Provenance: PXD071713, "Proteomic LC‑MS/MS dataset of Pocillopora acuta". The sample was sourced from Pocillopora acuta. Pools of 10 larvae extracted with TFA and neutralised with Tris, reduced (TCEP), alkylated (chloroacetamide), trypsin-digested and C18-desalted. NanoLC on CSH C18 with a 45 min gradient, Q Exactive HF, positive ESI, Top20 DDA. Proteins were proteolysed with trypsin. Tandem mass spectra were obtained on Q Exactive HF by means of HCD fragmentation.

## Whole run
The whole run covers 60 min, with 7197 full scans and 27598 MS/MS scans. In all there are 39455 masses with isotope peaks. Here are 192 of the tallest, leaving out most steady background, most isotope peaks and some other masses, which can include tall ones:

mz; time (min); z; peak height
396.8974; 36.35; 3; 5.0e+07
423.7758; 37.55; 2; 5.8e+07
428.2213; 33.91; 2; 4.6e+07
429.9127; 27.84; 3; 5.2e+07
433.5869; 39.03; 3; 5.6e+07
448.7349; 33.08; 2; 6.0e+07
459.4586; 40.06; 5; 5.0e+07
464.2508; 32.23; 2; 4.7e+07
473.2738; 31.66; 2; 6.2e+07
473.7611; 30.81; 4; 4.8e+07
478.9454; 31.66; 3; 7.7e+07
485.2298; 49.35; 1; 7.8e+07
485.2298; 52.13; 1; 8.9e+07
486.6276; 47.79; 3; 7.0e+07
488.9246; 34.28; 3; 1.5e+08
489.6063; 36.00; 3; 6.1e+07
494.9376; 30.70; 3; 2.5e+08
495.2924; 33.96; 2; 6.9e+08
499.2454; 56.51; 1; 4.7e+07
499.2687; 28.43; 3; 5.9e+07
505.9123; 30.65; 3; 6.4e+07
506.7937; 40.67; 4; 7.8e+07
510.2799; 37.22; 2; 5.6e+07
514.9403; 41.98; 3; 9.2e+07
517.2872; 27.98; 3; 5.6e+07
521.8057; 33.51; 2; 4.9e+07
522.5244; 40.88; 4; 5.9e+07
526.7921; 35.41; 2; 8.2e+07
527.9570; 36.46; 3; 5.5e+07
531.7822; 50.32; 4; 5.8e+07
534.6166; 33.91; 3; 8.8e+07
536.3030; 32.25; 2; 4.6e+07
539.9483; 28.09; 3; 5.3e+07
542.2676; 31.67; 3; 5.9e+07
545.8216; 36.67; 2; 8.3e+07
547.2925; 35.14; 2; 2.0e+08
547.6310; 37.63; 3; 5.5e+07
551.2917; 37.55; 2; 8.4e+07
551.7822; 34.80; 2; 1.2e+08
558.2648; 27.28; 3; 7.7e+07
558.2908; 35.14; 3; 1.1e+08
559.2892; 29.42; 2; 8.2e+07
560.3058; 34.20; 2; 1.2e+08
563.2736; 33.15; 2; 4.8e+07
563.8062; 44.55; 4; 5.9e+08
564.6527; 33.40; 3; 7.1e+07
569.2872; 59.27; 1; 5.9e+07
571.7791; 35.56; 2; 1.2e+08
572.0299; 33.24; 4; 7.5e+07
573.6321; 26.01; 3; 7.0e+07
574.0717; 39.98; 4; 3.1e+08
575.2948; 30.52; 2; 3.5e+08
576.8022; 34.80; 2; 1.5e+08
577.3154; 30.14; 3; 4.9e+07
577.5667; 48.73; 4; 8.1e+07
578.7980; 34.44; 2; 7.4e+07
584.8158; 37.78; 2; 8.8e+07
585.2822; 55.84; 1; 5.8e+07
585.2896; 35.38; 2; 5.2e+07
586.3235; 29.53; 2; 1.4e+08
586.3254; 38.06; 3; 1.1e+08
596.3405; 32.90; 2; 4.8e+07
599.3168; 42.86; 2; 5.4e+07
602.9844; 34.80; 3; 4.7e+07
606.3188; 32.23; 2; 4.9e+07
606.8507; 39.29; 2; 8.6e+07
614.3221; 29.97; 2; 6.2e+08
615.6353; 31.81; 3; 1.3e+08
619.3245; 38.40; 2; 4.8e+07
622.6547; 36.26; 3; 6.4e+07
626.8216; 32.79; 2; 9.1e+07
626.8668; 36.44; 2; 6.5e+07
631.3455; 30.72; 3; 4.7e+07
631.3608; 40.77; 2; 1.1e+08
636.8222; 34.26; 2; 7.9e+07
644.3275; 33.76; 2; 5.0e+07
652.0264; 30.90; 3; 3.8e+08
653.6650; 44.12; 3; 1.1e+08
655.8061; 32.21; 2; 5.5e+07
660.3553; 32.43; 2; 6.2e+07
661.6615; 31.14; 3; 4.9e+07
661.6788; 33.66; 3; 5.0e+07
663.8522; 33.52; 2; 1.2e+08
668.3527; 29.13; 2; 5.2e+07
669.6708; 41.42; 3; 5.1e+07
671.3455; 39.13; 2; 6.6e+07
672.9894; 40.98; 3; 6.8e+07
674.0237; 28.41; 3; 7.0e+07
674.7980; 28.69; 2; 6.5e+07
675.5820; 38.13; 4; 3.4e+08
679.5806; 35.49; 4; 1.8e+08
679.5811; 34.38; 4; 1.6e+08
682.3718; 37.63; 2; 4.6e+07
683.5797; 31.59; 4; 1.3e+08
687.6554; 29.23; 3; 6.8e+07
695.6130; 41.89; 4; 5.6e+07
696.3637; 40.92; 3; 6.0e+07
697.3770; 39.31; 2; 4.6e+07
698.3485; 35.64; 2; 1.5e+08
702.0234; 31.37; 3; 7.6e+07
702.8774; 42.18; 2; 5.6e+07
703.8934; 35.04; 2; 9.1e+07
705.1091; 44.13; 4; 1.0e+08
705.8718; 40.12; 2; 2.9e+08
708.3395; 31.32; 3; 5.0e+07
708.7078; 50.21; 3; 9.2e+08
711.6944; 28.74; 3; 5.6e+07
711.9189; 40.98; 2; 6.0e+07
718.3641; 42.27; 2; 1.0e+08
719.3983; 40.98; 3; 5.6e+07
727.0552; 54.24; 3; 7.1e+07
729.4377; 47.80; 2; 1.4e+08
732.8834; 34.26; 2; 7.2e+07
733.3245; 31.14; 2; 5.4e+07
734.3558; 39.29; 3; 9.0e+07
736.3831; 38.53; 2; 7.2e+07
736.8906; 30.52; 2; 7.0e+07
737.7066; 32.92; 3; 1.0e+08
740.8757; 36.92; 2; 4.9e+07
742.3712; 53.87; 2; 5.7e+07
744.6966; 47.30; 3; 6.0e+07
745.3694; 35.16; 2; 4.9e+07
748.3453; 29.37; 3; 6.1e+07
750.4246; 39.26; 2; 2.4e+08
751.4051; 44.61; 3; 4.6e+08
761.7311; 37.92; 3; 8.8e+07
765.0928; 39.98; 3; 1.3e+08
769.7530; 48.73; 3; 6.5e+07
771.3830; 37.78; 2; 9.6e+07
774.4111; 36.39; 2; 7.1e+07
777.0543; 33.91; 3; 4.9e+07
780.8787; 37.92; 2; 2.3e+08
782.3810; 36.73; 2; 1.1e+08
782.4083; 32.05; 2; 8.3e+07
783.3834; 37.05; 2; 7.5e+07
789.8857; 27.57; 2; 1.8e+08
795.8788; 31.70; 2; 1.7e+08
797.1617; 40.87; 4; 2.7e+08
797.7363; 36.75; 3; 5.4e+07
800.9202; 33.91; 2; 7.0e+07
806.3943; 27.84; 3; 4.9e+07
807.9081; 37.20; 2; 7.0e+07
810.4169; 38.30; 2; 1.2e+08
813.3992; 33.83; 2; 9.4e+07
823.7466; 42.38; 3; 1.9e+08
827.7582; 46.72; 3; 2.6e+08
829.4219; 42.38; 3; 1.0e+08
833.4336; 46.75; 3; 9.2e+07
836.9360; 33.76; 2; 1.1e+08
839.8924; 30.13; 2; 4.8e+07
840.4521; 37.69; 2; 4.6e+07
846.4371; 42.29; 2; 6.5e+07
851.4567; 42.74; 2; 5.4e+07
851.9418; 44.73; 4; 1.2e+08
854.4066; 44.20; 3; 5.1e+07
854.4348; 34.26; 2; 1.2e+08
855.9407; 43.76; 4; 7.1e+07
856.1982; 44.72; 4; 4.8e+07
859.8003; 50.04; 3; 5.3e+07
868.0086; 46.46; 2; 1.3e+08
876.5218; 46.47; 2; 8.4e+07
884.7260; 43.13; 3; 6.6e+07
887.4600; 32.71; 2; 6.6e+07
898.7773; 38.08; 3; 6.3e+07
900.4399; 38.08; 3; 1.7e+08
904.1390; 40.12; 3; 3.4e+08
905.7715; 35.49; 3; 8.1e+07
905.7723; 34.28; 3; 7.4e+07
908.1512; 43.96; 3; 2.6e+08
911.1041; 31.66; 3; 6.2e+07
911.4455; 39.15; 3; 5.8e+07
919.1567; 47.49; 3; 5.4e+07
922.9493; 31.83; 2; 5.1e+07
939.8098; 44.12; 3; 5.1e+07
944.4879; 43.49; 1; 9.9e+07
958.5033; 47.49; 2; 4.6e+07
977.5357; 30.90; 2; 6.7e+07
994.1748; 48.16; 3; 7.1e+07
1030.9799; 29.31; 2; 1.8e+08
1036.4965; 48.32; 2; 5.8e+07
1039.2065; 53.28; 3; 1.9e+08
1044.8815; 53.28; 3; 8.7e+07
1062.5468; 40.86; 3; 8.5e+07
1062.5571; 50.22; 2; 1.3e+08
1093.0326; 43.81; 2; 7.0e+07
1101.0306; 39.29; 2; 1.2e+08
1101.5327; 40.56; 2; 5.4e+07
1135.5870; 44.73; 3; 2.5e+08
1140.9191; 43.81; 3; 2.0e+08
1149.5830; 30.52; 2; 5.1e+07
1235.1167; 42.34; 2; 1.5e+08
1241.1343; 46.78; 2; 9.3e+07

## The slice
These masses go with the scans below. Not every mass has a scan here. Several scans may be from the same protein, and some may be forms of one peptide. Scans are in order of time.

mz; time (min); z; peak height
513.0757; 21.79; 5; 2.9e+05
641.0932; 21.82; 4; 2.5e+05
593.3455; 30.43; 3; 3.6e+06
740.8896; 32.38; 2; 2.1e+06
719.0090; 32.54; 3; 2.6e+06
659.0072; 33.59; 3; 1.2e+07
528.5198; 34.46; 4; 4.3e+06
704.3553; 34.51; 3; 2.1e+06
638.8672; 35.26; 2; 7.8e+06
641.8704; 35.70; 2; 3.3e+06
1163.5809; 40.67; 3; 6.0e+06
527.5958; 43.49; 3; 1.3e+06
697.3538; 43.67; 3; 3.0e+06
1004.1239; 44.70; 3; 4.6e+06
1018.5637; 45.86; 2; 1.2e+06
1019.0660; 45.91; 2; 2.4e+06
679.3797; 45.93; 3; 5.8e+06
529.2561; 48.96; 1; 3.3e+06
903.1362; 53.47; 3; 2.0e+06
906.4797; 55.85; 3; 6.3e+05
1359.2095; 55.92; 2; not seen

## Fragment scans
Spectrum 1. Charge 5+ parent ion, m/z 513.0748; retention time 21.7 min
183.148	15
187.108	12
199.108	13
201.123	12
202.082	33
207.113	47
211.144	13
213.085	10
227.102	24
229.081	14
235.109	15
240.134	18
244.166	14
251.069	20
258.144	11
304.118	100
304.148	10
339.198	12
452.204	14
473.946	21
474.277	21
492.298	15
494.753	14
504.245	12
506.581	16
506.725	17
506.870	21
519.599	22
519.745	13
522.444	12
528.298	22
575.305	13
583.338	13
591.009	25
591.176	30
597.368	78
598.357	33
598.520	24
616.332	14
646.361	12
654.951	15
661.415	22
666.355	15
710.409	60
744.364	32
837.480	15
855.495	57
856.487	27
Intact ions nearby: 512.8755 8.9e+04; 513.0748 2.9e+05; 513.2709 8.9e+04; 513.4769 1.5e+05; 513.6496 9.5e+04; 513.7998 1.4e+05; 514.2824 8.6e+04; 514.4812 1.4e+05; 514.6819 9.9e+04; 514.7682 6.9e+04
Peaks accounted for: 202.08 (b2), 258.14 (y2-H2O), 473.95 (y12^3), 474.28 (y12^3 M+1), 492.30 (y8^2), 528.30 (y13^3), 597.37 (y10^2), 710.41 (y12^2), 744.36 (b7), 837.48 (y7-H2O), 855.50 (y7)
ID: SNVKPSMYAYPEPLKPPKKEEK selected as M+1 (confidence 90%)

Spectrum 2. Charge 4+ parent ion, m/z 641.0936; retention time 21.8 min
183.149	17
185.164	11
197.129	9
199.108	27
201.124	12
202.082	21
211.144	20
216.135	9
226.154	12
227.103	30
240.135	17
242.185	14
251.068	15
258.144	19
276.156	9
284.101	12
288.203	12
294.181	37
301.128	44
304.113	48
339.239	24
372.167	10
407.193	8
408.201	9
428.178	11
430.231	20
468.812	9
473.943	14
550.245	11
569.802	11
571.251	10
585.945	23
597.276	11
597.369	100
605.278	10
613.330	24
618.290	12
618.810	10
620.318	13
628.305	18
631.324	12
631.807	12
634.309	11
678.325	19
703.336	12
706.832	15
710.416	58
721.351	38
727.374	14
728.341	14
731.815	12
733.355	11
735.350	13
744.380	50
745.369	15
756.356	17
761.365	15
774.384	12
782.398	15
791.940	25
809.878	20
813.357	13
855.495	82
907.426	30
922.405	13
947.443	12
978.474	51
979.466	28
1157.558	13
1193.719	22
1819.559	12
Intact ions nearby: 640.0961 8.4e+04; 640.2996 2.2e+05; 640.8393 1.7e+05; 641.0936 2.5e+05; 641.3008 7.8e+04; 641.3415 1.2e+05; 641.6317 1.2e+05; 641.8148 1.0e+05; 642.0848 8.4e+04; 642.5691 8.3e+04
Peaks accounted for: 202.08 (b2), 258.14 (y2-H2O), 276.16 (y2), 339.24 (int. PLK), 473.94 (y12^3), 597.37 (y10^2), 613.33 (b6), 710.42 (y12^2), 744.38 (b7), 791.94 (y13^2), 855.50 (y7), 907.43 (b8), 978.47 (b9), 1193.72 (y10)
ID: SNVKPSMYAYPEPLKPPKKEEK selected as M+1 (confidence 90%)

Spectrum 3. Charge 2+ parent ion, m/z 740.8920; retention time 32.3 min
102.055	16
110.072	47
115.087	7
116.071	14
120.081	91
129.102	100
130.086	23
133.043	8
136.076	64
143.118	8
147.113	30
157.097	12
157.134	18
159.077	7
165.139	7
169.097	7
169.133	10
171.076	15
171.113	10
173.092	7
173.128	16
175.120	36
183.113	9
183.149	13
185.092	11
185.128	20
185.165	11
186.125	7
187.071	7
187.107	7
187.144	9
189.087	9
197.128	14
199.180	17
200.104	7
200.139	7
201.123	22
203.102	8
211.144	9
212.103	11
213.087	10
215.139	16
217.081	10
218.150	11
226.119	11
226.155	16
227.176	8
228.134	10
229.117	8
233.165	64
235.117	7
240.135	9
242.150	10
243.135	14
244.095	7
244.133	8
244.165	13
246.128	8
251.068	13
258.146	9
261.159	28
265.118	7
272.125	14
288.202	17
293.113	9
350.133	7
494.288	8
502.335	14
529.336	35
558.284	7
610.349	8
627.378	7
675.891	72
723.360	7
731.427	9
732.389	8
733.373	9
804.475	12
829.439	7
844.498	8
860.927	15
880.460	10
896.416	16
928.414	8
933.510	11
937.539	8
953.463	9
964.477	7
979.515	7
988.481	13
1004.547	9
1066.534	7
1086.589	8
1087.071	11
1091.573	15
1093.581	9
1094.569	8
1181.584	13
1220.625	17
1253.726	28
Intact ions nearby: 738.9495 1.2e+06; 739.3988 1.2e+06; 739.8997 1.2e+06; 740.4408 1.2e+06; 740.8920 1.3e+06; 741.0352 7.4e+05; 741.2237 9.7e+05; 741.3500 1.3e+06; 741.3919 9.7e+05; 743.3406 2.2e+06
Peaks accounted for: 102.06 (imm. E), 120.08 (imm. F), 129.10 (y1-H2O), 130.09 (y1-NH3), 147.11 (y1), 200.14 (y2-H2O), 201.12 (y2-NH3), 218.15 (y2), 233.17 (a2), 261.16 (b2), 529.34 (y5), 732.39 (prec-NH3^2), 804.48 (y7), 933.51 (y8), 1004.55 (y9), 1091.57 (y10), 1220.63 (y11)
ID: FLESAEFQPTIAK (confidence 90%)

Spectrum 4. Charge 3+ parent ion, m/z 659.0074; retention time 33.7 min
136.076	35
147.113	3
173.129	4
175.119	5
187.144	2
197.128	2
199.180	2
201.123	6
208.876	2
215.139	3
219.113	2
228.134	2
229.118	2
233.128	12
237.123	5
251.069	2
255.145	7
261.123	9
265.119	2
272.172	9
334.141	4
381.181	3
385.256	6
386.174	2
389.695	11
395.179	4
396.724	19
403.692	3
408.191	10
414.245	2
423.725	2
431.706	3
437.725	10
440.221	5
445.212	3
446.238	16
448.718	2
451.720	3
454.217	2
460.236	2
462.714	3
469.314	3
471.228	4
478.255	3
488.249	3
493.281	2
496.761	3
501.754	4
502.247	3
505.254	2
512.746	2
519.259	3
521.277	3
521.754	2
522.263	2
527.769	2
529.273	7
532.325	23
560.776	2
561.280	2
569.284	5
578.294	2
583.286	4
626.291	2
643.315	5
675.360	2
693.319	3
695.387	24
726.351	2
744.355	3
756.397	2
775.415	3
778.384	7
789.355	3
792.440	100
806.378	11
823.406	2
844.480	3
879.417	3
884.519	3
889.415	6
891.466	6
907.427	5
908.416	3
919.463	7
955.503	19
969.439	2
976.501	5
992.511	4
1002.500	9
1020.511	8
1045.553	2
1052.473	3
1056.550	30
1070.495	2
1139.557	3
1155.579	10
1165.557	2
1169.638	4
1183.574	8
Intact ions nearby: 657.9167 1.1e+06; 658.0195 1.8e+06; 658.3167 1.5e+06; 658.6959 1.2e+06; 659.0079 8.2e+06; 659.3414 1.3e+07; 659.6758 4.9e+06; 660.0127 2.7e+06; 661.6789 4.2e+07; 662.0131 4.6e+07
Peaks accounted for: 136.08 (imm. Y), 175.12 (y1), 187.14 (int. LT-CO), 197.13 (int. LT-H2O), 215.14 (int. LT), 233.13 (int. YP-CO), 237.12 (int. TY-CO), 255.15 (y2-NH3), 261.12 (int. YP), 265.12 (int. TY), 272.17 (y2), 385.26 (y3), 395.18 (b6-NH3^2), 396.72 (y6^2), 403.69 (b6^2), 408.19 (int. PYF), 414.25 (b3), 451.72 (b7-NH3^2), 460.24 (b7^2), 478.26 (y7^2), 501.75 (b8-H2O^2), 502.25 (b8-NH3^2), 521.28 (int. PYFI), 529.27 (b4), 532.33 (y4), 583.29 (b9-H2O^2), 626.29 (b5-NH3), 643.32 (b5), 695.39 (y5), 775.42 (y6-NH3), 778.38 (a6), 789.36 (b6-NH3), 792.44 (y6), 806.38 (b6), 891.47 (a7), 919.46 (b7), 955.50 (y7), 992.51 (a8), 1002.50 (b8-H2O), 1020.51 (b8), 1056.55 (y8), 1155.58 (a9), 1165.56 (b9-H2O), 1169.64 (y9), 1183.57 (b9)
ID: RKEDNYLTYPYFIPR (confidence 75%)

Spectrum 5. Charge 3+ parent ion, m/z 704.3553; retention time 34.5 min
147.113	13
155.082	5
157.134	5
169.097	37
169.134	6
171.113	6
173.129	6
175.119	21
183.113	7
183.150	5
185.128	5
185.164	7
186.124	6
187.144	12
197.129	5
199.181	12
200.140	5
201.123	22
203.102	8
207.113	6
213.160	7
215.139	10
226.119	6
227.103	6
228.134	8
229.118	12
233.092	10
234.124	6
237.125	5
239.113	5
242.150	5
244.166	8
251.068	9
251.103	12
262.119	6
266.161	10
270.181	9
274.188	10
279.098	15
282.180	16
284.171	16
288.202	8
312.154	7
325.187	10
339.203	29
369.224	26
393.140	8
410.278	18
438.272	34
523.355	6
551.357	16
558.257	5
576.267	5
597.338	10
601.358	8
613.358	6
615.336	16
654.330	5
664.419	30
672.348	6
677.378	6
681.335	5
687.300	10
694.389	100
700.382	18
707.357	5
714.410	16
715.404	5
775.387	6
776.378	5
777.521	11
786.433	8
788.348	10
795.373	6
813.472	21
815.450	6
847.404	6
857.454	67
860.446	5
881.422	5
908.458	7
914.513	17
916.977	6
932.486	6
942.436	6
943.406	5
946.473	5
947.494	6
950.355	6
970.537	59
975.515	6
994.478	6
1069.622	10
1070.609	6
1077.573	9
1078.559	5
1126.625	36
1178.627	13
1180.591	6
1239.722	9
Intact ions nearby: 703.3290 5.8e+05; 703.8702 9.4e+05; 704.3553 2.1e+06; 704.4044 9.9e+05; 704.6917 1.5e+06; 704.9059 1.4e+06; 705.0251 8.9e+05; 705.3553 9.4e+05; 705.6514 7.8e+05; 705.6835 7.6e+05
Peaks accounted for: 147.11 (y1), 251.10 (a2), 266.16 (y2-H2O), 279.10 (b2), 284.17 (y2), 393.14 (b3), 664.42 (y6), 786.43 (y14^2), 916.98 (y16^2)
ID: YDNFNLEDSHVLPGLIHK (confidence 90%)
Likely interfering peptide: PAIGVIYPPPEVR, charge 2, m/z 704.40; its peaks: 169.10 (b2), 175.12 (y1), 274.19 (y2), 282.18 (b3), 339.20 (b4), 438.27 (b5), 551.36 (b6), 597.34 (y5), 694.39 (y6), 857.45 (y7), 970.54 (y8), 1126.63 (y10)

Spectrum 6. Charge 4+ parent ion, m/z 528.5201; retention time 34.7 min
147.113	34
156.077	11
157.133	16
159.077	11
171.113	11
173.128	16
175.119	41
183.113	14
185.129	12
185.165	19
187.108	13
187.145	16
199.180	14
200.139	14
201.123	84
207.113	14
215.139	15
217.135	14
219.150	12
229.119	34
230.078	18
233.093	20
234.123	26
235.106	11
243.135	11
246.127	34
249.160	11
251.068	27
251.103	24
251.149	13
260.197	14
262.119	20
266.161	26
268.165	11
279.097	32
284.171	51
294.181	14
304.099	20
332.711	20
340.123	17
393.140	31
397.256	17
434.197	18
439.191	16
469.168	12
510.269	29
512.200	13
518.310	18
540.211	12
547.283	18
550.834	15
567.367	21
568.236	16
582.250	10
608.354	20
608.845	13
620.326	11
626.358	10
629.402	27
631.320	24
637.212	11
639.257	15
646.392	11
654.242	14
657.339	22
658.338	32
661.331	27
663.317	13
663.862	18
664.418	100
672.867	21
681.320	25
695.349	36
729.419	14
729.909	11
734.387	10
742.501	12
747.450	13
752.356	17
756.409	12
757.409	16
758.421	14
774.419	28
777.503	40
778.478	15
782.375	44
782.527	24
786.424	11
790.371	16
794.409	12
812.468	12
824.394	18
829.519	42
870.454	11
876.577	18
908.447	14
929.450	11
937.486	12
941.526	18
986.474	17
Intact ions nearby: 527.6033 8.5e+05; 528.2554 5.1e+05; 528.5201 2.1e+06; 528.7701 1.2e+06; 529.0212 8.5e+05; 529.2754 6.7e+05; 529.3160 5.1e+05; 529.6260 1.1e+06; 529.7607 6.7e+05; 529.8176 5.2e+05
The same neutral mass as scan 5, at another charge and at about the same time. Recurring here: scan 5's b2, b3, y1, y2, y6 and y14^2.
Peaks accounted for: 147.11 (y1), 251.10 (a2), 266.16 (y2-H2O), 268.17 (int. LPG), 279.10 (b2), 284.17 (y2), 332.71 (y6^2), 340.12 (int. DSH), 393.14 (b3), 397.26 (y3), 439.19 (int. DSHV), 469.17 (int. EDSH), 518.31 (int. PGLIH), 540.21 (b4), 550.83 (y10^2), 567.37 (y5), 608.35 (y11^2), 654.24 (b5), 663.86 (y12-H2O^2), 664.42 (y6), 672.87 (y12^2), 729.42 (y13^2), 777.50 (y7), 786.42 (y14^2), 876.58 (y8)
ID: YDNFNLEDSHVLPGLIHK (confidence 99%)

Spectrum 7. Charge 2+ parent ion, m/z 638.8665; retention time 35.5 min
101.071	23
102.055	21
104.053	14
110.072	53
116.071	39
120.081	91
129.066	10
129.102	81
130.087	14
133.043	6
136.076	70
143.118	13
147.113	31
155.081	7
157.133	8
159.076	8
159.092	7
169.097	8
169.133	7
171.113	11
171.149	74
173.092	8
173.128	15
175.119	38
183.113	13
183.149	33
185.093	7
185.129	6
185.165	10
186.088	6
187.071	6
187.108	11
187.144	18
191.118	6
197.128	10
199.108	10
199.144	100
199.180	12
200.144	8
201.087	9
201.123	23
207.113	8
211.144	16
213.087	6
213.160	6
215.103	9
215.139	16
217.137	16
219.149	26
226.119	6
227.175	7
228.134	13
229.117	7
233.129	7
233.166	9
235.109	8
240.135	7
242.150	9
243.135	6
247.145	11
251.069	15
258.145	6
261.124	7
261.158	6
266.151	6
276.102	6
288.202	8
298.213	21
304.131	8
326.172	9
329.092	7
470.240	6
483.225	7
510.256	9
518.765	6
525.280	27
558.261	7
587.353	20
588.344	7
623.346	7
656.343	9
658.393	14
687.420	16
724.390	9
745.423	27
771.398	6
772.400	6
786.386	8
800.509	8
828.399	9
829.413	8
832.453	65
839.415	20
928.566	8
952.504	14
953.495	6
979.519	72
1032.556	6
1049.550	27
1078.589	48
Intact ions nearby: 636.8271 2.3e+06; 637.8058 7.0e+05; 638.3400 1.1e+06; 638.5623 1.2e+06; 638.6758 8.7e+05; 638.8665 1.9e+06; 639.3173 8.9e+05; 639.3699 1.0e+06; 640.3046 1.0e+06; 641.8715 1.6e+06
Peaks accounted for: 102.06 (imm. E), 120.08 (imm. F), 171.15 (a2), 175.12 (y1), 199.14 (b2), 288.20 (y2), 298.21 (b3), 587.35 (y5), 658.39 (y6), 745.42 (y7), 832.45 (y8), 979.52 (y9), 1078.59 (y10)
ID: VVVFSSAGELIR (confidence 99%)

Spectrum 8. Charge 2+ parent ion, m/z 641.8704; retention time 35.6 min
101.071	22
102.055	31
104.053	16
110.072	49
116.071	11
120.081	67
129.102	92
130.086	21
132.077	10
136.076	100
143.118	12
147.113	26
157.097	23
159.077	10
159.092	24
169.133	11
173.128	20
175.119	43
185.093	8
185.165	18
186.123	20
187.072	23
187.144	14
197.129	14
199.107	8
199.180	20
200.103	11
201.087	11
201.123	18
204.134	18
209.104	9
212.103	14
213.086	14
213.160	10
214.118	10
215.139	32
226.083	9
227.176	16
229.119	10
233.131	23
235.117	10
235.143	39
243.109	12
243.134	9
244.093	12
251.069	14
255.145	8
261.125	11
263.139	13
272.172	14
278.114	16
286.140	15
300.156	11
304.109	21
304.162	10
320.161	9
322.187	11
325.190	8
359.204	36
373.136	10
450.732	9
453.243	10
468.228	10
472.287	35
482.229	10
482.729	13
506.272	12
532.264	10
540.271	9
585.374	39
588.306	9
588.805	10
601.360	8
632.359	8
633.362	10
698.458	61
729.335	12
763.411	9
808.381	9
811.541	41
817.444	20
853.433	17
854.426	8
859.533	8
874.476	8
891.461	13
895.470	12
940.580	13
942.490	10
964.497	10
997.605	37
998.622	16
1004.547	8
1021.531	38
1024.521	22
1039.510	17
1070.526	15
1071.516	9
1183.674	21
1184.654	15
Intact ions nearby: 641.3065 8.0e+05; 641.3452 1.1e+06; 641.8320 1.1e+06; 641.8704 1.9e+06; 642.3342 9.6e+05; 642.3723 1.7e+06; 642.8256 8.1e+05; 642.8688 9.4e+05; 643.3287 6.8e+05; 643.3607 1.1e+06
Peaks accounted for: 102.06 (imm. E), 129.10 (a2), 157.10 (b2), 175.12 (y1), 226.08 (int. GEG-H2O), 244.09 (int. GEG), 255.15 (y2-NH3), 272.17 (y2), 286.14 (b3), 300.16 (int. GEI), 359.20 (y3), 373.14 (int. GEGE), 472.29 (y4), 585.37 (y5), 633.36 (prec-NH3^2), 698.46 (y6), 811.54 (y7), 940.58 (y8), 997.61 (y9), 1183.67 (y11)
ID: VGEGEILLISPR (confidence 99%)

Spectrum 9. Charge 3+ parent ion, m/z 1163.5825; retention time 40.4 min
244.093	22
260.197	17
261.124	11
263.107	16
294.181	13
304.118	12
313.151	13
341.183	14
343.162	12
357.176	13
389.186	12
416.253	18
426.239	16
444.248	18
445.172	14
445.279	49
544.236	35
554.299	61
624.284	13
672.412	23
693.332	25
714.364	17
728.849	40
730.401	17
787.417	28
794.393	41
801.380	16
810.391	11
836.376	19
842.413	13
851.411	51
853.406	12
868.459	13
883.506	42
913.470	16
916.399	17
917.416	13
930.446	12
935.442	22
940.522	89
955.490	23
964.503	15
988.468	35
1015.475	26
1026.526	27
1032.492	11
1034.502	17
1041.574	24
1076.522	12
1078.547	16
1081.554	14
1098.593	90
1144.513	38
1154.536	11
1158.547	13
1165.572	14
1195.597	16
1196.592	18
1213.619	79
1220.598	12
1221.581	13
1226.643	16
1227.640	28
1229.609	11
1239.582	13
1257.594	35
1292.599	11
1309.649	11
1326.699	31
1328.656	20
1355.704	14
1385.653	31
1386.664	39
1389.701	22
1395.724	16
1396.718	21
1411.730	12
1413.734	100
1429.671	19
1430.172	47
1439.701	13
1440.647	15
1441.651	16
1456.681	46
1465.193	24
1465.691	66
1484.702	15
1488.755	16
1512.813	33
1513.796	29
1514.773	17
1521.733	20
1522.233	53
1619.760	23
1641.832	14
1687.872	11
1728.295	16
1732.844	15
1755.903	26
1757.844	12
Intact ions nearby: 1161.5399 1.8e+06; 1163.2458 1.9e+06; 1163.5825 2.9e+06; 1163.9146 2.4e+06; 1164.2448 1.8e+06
Peaks accounted for: 244.09 (int. DQ), 260.20 (y2), 313.15 (int. GTGP), 343.16 (int. NEV), 357.18 (int. LNE), 445.17 (b4), 445.28 (y4), 544.24 (b5), 672.41 (y7), 693.33 (b12^2), 728.85 (b13^2), 801.38 (b7), 810.39 (b14^2), 883.51 (y9), 916.40 (b8), 940.52 (y10), 988.47 (b17^2), 1015.48 (b9), 1041.57 (y11), 1081.55 (y12-NH3), 1098.59 (y12), 1144.51 (b10), 1195.60 (y13-H2O), 1196.59 (y13-NH3), 1213.62 (y13), 1229.61 (a11), 1239.58 (b11-H2O), 1257.59 (b11), 1326.70 (y14), 1385.65 (b12), 1386.66 (b12 M+1), 1395.72 (y15-H2O), 1396.72 (y15-NH3), 1413.73 (y15), 1456.68 (b13), 1465.69 (b28^2), 1512.81 (y16), 1513.80 (y29-NH3^2), 1522.23 (b29^2), 1619.76 (b14), 1641.83 (y17), 1732.84 (b15), 1755.90 (y18)
ID: SDQNVKEDVELQAYLNEVSLDGTGPNGGIGQIK selected as M+1 (confidence 99%)

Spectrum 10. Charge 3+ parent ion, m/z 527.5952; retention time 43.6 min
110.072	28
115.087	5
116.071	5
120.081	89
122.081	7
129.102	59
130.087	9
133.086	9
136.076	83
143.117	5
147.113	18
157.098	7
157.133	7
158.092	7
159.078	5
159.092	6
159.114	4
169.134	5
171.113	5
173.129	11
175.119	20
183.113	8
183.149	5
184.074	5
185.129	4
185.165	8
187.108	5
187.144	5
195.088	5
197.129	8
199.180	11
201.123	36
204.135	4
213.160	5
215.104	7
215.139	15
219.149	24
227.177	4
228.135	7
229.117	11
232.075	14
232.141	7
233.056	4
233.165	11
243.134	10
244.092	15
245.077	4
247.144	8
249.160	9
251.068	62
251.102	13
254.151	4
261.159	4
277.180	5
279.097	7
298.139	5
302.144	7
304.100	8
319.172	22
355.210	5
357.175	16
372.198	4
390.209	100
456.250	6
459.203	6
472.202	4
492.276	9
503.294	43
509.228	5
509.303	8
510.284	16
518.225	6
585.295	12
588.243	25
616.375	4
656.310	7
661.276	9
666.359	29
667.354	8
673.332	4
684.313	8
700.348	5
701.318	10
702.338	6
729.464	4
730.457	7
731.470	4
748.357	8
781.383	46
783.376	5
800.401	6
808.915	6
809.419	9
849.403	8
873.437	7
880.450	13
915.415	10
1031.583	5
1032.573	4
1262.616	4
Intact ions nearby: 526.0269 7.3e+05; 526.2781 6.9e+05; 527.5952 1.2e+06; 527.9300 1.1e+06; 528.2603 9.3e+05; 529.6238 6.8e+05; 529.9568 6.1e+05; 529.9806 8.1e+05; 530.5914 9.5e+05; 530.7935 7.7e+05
Peaks accounted for: 136.08 (imm. Y), 158.09 (y1-NH3), 175.12 (y1), 232.08 (b2), 232.14 (y2), 302.14 (y3-NH3), 319.17 (y3), 357.18 (int. LNE), 372.20 (y4-H2O), 390.21 (y4), 459.20 (b4), 503.29 (y5), 588.24 (b5), 666.36 (y6), 673.33 (a6), 684.31 (b6-NH3), 701.32 (b6), 781.38 (y7), 783.38 (b7-NH3), 800.40 (b7), 880.45 (y8), 915.42 (b8), 1262.62 (b11)
ID: AC[+57.0215]LNELVDYIASGR (confidence 99%)

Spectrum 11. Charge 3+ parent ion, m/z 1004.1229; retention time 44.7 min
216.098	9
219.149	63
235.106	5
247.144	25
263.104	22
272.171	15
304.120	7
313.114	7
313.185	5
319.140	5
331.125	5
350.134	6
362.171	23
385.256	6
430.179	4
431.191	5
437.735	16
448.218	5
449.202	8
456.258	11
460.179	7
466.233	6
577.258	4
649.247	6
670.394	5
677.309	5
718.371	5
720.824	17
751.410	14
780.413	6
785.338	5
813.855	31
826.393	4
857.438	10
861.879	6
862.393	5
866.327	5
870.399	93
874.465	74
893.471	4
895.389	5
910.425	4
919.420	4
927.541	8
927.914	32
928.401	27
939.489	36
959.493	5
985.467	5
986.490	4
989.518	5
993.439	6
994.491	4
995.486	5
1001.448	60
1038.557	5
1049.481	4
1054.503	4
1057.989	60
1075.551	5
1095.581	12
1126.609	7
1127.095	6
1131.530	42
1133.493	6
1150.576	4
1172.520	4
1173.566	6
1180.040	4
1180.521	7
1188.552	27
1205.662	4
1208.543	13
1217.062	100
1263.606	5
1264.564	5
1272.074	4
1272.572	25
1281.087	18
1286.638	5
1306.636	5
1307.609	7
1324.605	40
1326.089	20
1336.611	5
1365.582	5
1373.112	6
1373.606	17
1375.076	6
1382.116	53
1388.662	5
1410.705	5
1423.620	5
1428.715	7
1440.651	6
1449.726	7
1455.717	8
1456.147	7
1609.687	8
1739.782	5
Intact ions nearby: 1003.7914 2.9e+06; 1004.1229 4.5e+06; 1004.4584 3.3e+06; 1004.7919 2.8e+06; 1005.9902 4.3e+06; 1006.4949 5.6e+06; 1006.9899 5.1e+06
Peaks accounted for: 216.10 (int. SQ), 219.15 (a2), 235.11 (int. FD-CO), 247.14 (b2), 263.10 (int. FD), 272.17 (y2), 313.11 (int. DSQ-H2O), 319.14 (int. GNF), 331.13 (int. DSQ), 350.13 (int. FDS), 362.17 (b3), 431.19 (b4-H2O), 437.74 (y7^2), 449.20 (b4), 577.26 (b5), 677.31 (y11^2), 720.82 (y12^2), 785.34 (y13^2), 813.86 (y14^2), 857.44 (y7-NH3), 861.88 (y15-NH3^2), 870.40 (y15^2), 874.47 (y7), 895.39 (b8), 927.91 (y16^2), 1001.45 (y17^2), 1049.48 (y18-NH3^2), 1057.99 (y18^2), 1131.53 (y19^2), 1180.04 (y20-NH3^2), 1188.55 (y20^2), 1208.54 (y21-NH3^2), 1217.06 (y21^2), 1272.07 (y22-H2O^2), 1272.57 (y22-NH3^2), 1281.09 (y22^2), 1324.61 (y23^2), 1373.11 (y24-H2O^2), 1373.61 (y24-NH3^2), 1382.12 (y24^2), 1423.62 (y12-NH3), 1609.69 (y14-NH3), 1739.78 (y15)
ID: VFDSQGNFLFDIGESGFC[+57.0215]DGQFNRPR selected as M+1 (confidence 99%)

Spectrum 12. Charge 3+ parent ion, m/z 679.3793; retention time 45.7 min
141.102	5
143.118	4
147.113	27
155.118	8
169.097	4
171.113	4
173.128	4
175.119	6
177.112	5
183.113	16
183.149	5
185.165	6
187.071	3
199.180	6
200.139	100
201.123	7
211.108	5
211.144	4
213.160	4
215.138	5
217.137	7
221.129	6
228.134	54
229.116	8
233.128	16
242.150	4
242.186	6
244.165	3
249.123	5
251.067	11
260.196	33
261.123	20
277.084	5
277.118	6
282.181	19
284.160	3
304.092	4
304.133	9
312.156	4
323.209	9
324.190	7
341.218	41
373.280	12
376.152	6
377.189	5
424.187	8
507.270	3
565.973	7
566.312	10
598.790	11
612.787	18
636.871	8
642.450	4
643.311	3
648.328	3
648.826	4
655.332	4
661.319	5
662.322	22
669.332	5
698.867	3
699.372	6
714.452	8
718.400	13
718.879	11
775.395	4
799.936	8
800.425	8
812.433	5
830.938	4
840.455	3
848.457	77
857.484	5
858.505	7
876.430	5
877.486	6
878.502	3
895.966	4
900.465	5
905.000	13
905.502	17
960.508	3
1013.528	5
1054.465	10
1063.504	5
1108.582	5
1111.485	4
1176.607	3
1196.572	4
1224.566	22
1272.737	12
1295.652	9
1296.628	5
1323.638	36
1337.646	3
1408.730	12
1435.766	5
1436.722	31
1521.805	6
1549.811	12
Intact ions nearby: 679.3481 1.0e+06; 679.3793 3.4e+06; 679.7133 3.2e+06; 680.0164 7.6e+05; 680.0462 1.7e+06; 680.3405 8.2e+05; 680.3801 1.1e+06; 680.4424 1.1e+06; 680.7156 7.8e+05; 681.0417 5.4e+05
Peaks accounted for: 143.12 (int. GL-CO), 147.11 (y1), 171.11 (int. GL), 183.15 (int. LP-CO), 185.17 (int. LV-CO), 200.14 (a2), 211.11 (b2-NH3), 211.14 (int. LP), 213.16 (int. LV), 228.13 (b2), 233.13 (int. PY-CO), 242.19 (y2-H2O), 260.20 (y2), 261.12 (int. PY), 323.21 (b3-H2O), 324.19 (b3-NH3), 341.22 (b3), 373.28 (y3), 424.19 (int. PYY), 565.97 (y14^3), 566.31 (y14^3 M+1), 636.87 (y11^2), 642.45 (y6), 718.40 (y12^2), 799.94 (y13^2), 848.46 (y14^2), 905.00 (y15^2), 905.50 (y15^2 M+1), 1272.74 (y11)
ID: NLLPYYPFRDDGLVILK (confidence 99%)

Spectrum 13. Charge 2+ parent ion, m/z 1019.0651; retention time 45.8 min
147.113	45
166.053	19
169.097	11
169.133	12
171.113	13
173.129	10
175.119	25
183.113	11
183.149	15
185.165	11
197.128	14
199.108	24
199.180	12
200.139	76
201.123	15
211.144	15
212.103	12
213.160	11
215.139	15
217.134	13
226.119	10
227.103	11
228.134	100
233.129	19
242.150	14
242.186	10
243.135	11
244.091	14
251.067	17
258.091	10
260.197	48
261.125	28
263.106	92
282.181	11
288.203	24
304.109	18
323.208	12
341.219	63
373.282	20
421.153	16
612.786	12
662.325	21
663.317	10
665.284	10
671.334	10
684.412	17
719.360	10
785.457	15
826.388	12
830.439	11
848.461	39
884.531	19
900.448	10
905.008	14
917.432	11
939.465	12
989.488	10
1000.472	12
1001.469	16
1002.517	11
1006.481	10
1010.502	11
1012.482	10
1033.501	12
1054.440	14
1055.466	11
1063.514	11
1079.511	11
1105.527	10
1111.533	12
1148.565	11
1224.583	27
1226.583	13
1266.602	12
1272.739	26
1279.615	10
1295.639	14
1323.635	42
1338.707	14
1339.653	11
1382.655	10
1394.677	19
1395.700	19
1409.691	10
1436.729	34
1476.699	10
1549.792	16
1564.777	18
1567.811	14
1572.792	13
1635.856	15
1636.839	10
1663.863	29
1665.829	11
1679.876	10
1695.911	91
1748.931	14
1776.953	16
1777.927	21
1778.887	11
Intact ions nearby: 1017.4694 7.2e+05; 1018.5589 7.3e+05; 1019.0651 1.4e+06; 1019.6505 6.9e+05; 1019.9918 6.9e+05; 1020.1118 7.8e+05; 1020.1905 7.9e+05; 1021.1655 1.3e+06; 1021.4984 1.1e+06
Peaks accounted for: 147.11 (y1), 200.14 (a2), 228.13 (b2), 242.19 (y2-H2O), 260.20 (y2), 323.21 (b3-H2O), 341.22 (b3), 373.28 (y3), 848.46 (y14^2), 905.01 (y15^2), 1272.74 (y11), 1394.68 (b11), 1564.78 (b13), 1635.86 (a14), 1663.86 (b14), 1695.91 (y14), 1748.93 (a15), 1776.95 (b15)
ID: NLLPYYPFRDDGLVILK selected as M+1 (confidence 99%)

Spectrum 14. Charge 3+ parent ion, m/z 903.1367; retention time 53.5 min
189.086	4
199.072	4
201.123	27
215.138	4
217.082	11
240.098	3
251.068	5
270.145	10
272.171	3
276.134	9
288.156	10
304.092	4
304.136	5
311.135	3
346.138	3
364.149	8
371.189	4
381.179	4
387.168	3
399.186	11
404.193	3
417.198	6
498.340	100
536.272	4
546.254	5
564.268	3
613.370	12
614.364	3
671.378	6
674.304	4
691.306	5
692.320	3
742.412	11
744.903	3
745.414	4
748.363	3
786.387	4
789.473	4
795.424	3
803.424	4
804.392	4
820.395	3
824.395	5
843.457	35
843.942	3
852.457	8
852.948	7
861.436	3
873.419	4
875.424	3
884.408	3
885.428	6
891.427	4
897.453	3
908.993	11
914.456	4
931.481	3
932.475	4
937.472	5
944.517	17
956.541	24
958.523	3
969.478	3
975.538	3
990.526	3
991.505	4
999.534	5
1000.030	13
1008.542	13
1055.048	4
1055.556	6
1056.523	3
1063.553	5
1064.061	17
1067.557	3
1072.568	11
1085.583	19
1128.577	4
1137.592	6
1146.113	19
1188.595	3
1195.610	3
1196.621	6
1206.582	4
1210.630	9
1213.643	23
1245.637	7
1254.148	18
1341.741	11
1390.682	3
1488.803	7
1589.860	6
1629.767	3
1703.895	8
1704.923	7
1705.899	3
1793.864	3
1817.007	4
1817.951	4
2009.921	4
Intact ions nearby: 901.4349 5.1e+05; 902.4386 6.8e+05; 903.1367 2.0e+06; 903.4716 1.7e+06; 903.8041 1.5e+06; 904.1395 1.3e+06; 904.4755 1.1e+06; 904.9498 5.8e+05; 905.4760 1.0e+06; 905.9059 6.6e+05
Peaks accounted for: 189.09 (int. SE-CO), 199.07 (int. SE-H2O), 201.12 (b2), 215.14 (int. LT), 217.08 (int. SE), 270.15 (b3-H2O), 276.13 (int. FQ), 288.16 (b3), 346.14 (int. SEF-H2O), 364.15 (int. SEF), 399.19 (b4-H2O), 404.19 (int. FQQ), 417.20 (b4), 498.34 (y4), 536.27 (a5), 546.25 (b5-H2O), 564.27 (b5), 613.37 (y5), 671.38 (y11^2), 674.30 (b6-H2O), 692.32 (b6), 742.41 (y6), 744.90 (y12^2), 795.42 (y13^2), 820.40 (b7), 843.46 (y7), 843.94 (y14-NH3^2), 852.46 (y14^2), 873.42 (b8-H2O), 891.43 (b8), 897.45 (prec-NH3^3), 908.99 (y15^2), 944.52 (y16^2), 956.54 (y8), 999.53 (y17-H2O^2), 1000.03 (y17-NH3^2), 1008.54 (y17^2), 1063.55 (y18-H2O^2), 1064.06 (y18-NH3^2), 1067.56 (y9-H2O), 1072.57 (y18^2), 1085.58 (y9), 1137.59 (y19-NH3^2), 1146.11 (y19^2), 1196.62 (y10-NH3), 1210.63 (y20^2), 1213.64 (y10), 1245.64 (y21-NH3^2), 1254.15 (y21^2), 1341.74 (y11), 1488.80 (y12), 1589.86 (y13), 1703.90 (y14), 1817.01 (y15)
ID: SLSEFQQALNTFKQELTEDPIIR (confidence 99%)

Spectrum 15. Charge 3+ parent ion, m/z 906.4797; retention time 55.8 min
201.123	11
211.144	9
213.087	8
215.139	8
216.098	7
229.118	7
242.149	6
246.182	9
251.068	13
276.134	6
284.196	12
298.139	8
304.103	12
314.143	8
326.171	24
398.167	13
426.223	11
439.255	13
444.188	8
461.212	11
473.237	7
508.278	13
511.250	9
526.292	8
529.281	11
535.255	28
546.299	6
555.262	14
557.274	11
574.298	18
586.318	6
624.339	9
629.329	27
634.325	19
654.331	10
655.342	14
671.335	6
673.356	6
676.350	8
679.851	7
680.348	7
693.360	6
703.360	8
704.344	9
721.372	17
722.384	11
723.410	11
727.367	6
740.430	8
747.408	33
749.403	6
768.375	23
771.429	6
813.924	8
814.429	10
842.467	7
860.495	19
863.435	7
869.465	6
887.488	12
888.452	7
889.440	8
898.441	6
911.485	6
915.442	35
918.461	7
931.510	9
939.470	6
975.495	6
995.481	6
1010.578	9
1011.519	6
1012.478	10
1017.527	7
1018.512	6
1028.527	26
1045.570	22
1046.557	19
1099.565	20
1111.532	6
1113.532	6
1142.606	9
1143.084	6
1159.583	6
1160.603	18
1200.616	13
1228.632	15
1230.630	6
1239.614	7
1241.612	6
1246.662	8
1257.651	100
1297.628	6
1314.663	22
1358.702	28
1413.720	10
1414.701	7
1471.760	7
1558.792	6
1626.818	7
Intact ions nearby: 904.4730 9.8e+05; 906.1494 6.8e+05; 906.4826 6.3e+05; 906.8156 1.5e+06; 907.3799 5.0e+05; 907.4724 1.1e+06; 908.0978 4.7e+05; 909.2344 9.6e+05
Peaks accounted for: 201.12 (int. LS), 211.14 (int. PI), 213.09 (int. PD), 215.14 (int. IT), 229.12 (int. ID), 242.15 (int. QI), 246.18 (y2), 276.13 (int. QF), 314.14 (b4), 326.17 (int. PID), 398.17 (int. PDGQ), 439.26 (int. PIDL), 444.19 (b5-NH3), 461.21 (b5), 473.24 (int. FPID), 511.25 (int. PDGQI), 535.26 (y4), 557.27 (b6-NH3), 574.30 (b6), 624.34 (int. PDGQIL), 629.33 (y11^2), 634.33 (y5), 671.34 (y12-NH3^2), 679.85 (y12^2), 680.35 (y12^2 M+1), 703.36 (b7-H2O), 704.34 (b7-NH3), 721.37 (b7), 747.41 (y6), 842.47 (y7-H2O), 860.50 (y7), 931.51 (b9), 1028.53 (b10-H2O), 1045.57 (y9), 1142.61 (b11-NH3), 1160.60 (y10), 1228.63 (b12-H2O), 1246.66 (b12), 1257.65 (y11), 1358.70 (y12), 1471.76 (y13), 1558.79 (y14)
ID: GAGQFIFPIDLSITPDGQILVC[+57.0215]EVK (confidence 99%)

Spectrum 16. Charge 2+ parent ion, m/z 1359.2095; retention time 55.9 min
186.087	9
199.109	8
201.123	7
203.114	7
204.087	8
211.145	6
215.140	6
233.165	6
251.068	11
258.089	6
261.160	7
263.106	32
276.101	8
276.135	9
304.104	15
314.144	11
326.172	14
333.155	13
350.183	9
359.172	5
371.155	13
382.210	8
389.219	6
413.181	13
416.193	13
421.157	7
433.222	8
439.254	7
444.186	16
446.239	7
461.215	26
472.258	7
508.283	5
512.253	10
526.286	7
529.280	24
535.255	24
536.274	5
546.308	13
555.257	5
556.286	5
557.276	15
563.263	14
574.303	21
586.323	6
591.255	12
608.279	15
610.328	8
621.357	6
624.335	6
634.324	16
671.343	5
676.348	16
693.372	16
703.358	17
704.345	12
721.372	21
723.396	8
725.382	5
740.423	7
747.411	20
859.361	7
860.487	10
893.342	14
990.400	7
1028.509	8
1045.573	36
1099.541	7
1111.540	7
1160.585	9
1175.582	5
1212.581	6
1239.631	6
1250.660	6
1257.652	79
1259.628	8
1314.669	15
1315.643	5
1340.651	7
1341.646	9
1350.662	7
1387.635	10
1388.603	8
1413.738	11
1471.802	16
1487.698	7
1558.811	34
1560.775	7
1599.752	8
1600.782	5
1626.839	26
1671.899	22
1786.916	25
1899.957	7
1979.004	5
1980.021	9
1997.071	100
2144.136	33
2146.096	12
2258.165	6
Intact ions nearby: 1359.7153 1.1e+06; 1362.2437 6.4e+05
The same neutral mass as scan 15, at another charge and at about the same time. Shared peaks include scan 15's y4, y5, y6, y7, y9, y10, y11 and y14.
Peaks accounted for: 186.09 (b3), 199.11 (int. TP), 201.12 (int. LS), 211.15 (int. PI), 215.14 (int. IT), 233.17 (int. FI-CO), 261.16 (int. FI), 276.14 (int. QF), 314.14 (b4), 326.17 (int. PID), 333.16 (int. GQF), 371.16 (int. TPDG), 389.22 (int. QFI), 433.22 (a5), 439.25 (int. PIDL), 444.19 (b5-NH3), 446.24 (int. GQFI), 461.22 (b5), 526.29 (int. PIDLS), 535.26 (y4), 546.31 (a6), 556.29 (b6-H2O), 557.28 (b6-NH3), 574.30 (b6), 624.34 (int. PDGQIL), 634.32 (y5), 671.34 (y12-NH3^2), 693.37 (a7), 703.36 (b7-H2O), 704.35 (b7-NH3), 721.37 (b7), 747.41 (y6), 860.49 (y7), 1028.51 (b10-H2O), 1045.57 (y9), 1160.59 (y10), 1239.63 (y11-H2O), 1257.65 (y11), 1341.65 (y12-NH3), 1471.80 (y13), 1558.81 (y14), 1671.90 (y15), 1786.92 (y16), 1980.02 (y18-NH3), 1997.07 (y18), 2144.14 (y19)
ID: GAGQFIFPIDLSITPDGQILVC[+57.0215]EVK (confidence 99%)

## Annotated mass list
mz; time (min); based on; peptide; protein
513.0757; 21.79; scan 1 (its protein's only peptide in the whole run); SNVKPSMYAYPEPLKPPKKEEK selected as M+1; 26S proteasome non-ATPase regulatory subunit 1 (A0A3M6V0P1) (rests on one peptide)
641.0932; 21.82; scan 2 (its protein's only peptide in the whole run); SNVKPSMYAYPEPLKPPKKEEK selected as M+1; 26S proteasome non-ATPase regulatory subunit 1 (A0A3M6V0P1) (rests on one peptide)
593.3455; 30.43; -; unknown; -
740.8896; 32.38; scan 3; FLESAEFQPTIAK; Serine/threonine protein phosphatase 2A regulatory subunit (A0A3M6T7S1)
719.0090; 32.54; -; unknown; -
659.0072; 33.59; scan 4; RKEDNYLTYPYFIPR (uncertain); -
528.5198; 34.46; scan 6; YDNFNLEDSHVLPGLIHK; GDP-L-fucose synthase (A0A3M6UDN1)
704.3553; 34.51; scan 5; YDNFNLEDSHVLPGLIHK; GDP-L-fucose synthase (A0A3M6UDN1)
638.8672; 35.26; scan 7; VVVFSSAGELIR; SMP-30/Gluconolactonase/LRE-like region domain-containing protein (A0A3M6UZB8)
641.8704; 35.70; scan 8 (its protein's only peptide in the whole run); VGEGEILLISPR; PNPLA domain-containing protein (A0A3M6T7P7) (rests on one peptide)
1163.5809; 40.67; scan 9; SDQNVKEDVELQAYLNEVSLDGTGPNGGIGQIK selected as M+1; Lipoxygenase domain-containing protein (A0A3M6UG69)
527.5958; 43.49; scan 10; AC[+57.0215]LNELVDYIASGR; Serine/threonine protein phosphatase 2A regulatory subunit (A0A3M6T7S1)
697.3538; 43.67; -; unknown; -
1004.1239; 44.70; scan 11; VFDSQGNFLFDIGESGFC[+57.0215]DGQFNRPR selected as M+1; SMP-30/Gluconolactonase/LRE-like region domain-containing protein (A0A3M6UZB8)
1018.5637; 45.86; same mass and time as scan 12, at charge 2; NLLPYYPFRDDGLVILK; Lipoxygenase domain-containing protein (A0A3M6UG69)
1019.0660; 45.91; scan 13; NLLPYYPFRDDGLVILK selected as M+1; Lipoxygenase domain-containing protein (A0A3M6UG69)
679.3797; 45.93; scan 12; NLLPYYPFRDDGLVILK; Lipoxygenase domain-containing protein (A0A3M6UG69)
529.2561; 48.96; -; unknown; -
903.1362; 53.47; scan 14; SLSEFQQALNTFKQELTEDPIIR; PCI domain-containing protein (A0AAU9XRE9)
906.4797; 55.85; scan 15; GAGQFIFPIDLSITPDGQILVC[+57.0215]EVK; SMP-30/Gluconolactonase/LRE-like region domain-containing protein (A0A3M6UZB8)
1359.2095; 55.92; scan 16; GAGQFIFPIDLSITPDGQILVC[+57.0215]EVK; SMP-30/Gluconolactonase/LRE-like region domain-containing protein (A0A3M6UZB8)

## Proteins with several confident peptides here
- Scans 3 and 10: 2 peptides of Serine/threonine protein phosphatase 2A regulatory subunit (pdam_00015457, A0A3M6T7S1, Pocillopora damicornis). These scans cover residues 99-112 and 169-181 of its 495 residues.
- Scans 7, 11, 15 and 16: 3 peptides of SMP-30/Gluconolactonase/LRE-like region domain-containing protein (pdam_00014637, A0A3M6UZB8, Pocillopora damicornis). These scans cover residues 97-108, 184-209 and 248-272 of its 290 residues.
- Scans 9, 12 and 13: 2 peptides of Lipoxygenase domain-containing protein (pdam_00004228, A0A3M6UG69, Pocillopora damicornis). These scans cover residues 495-511 and 527-559 of its 707 residues.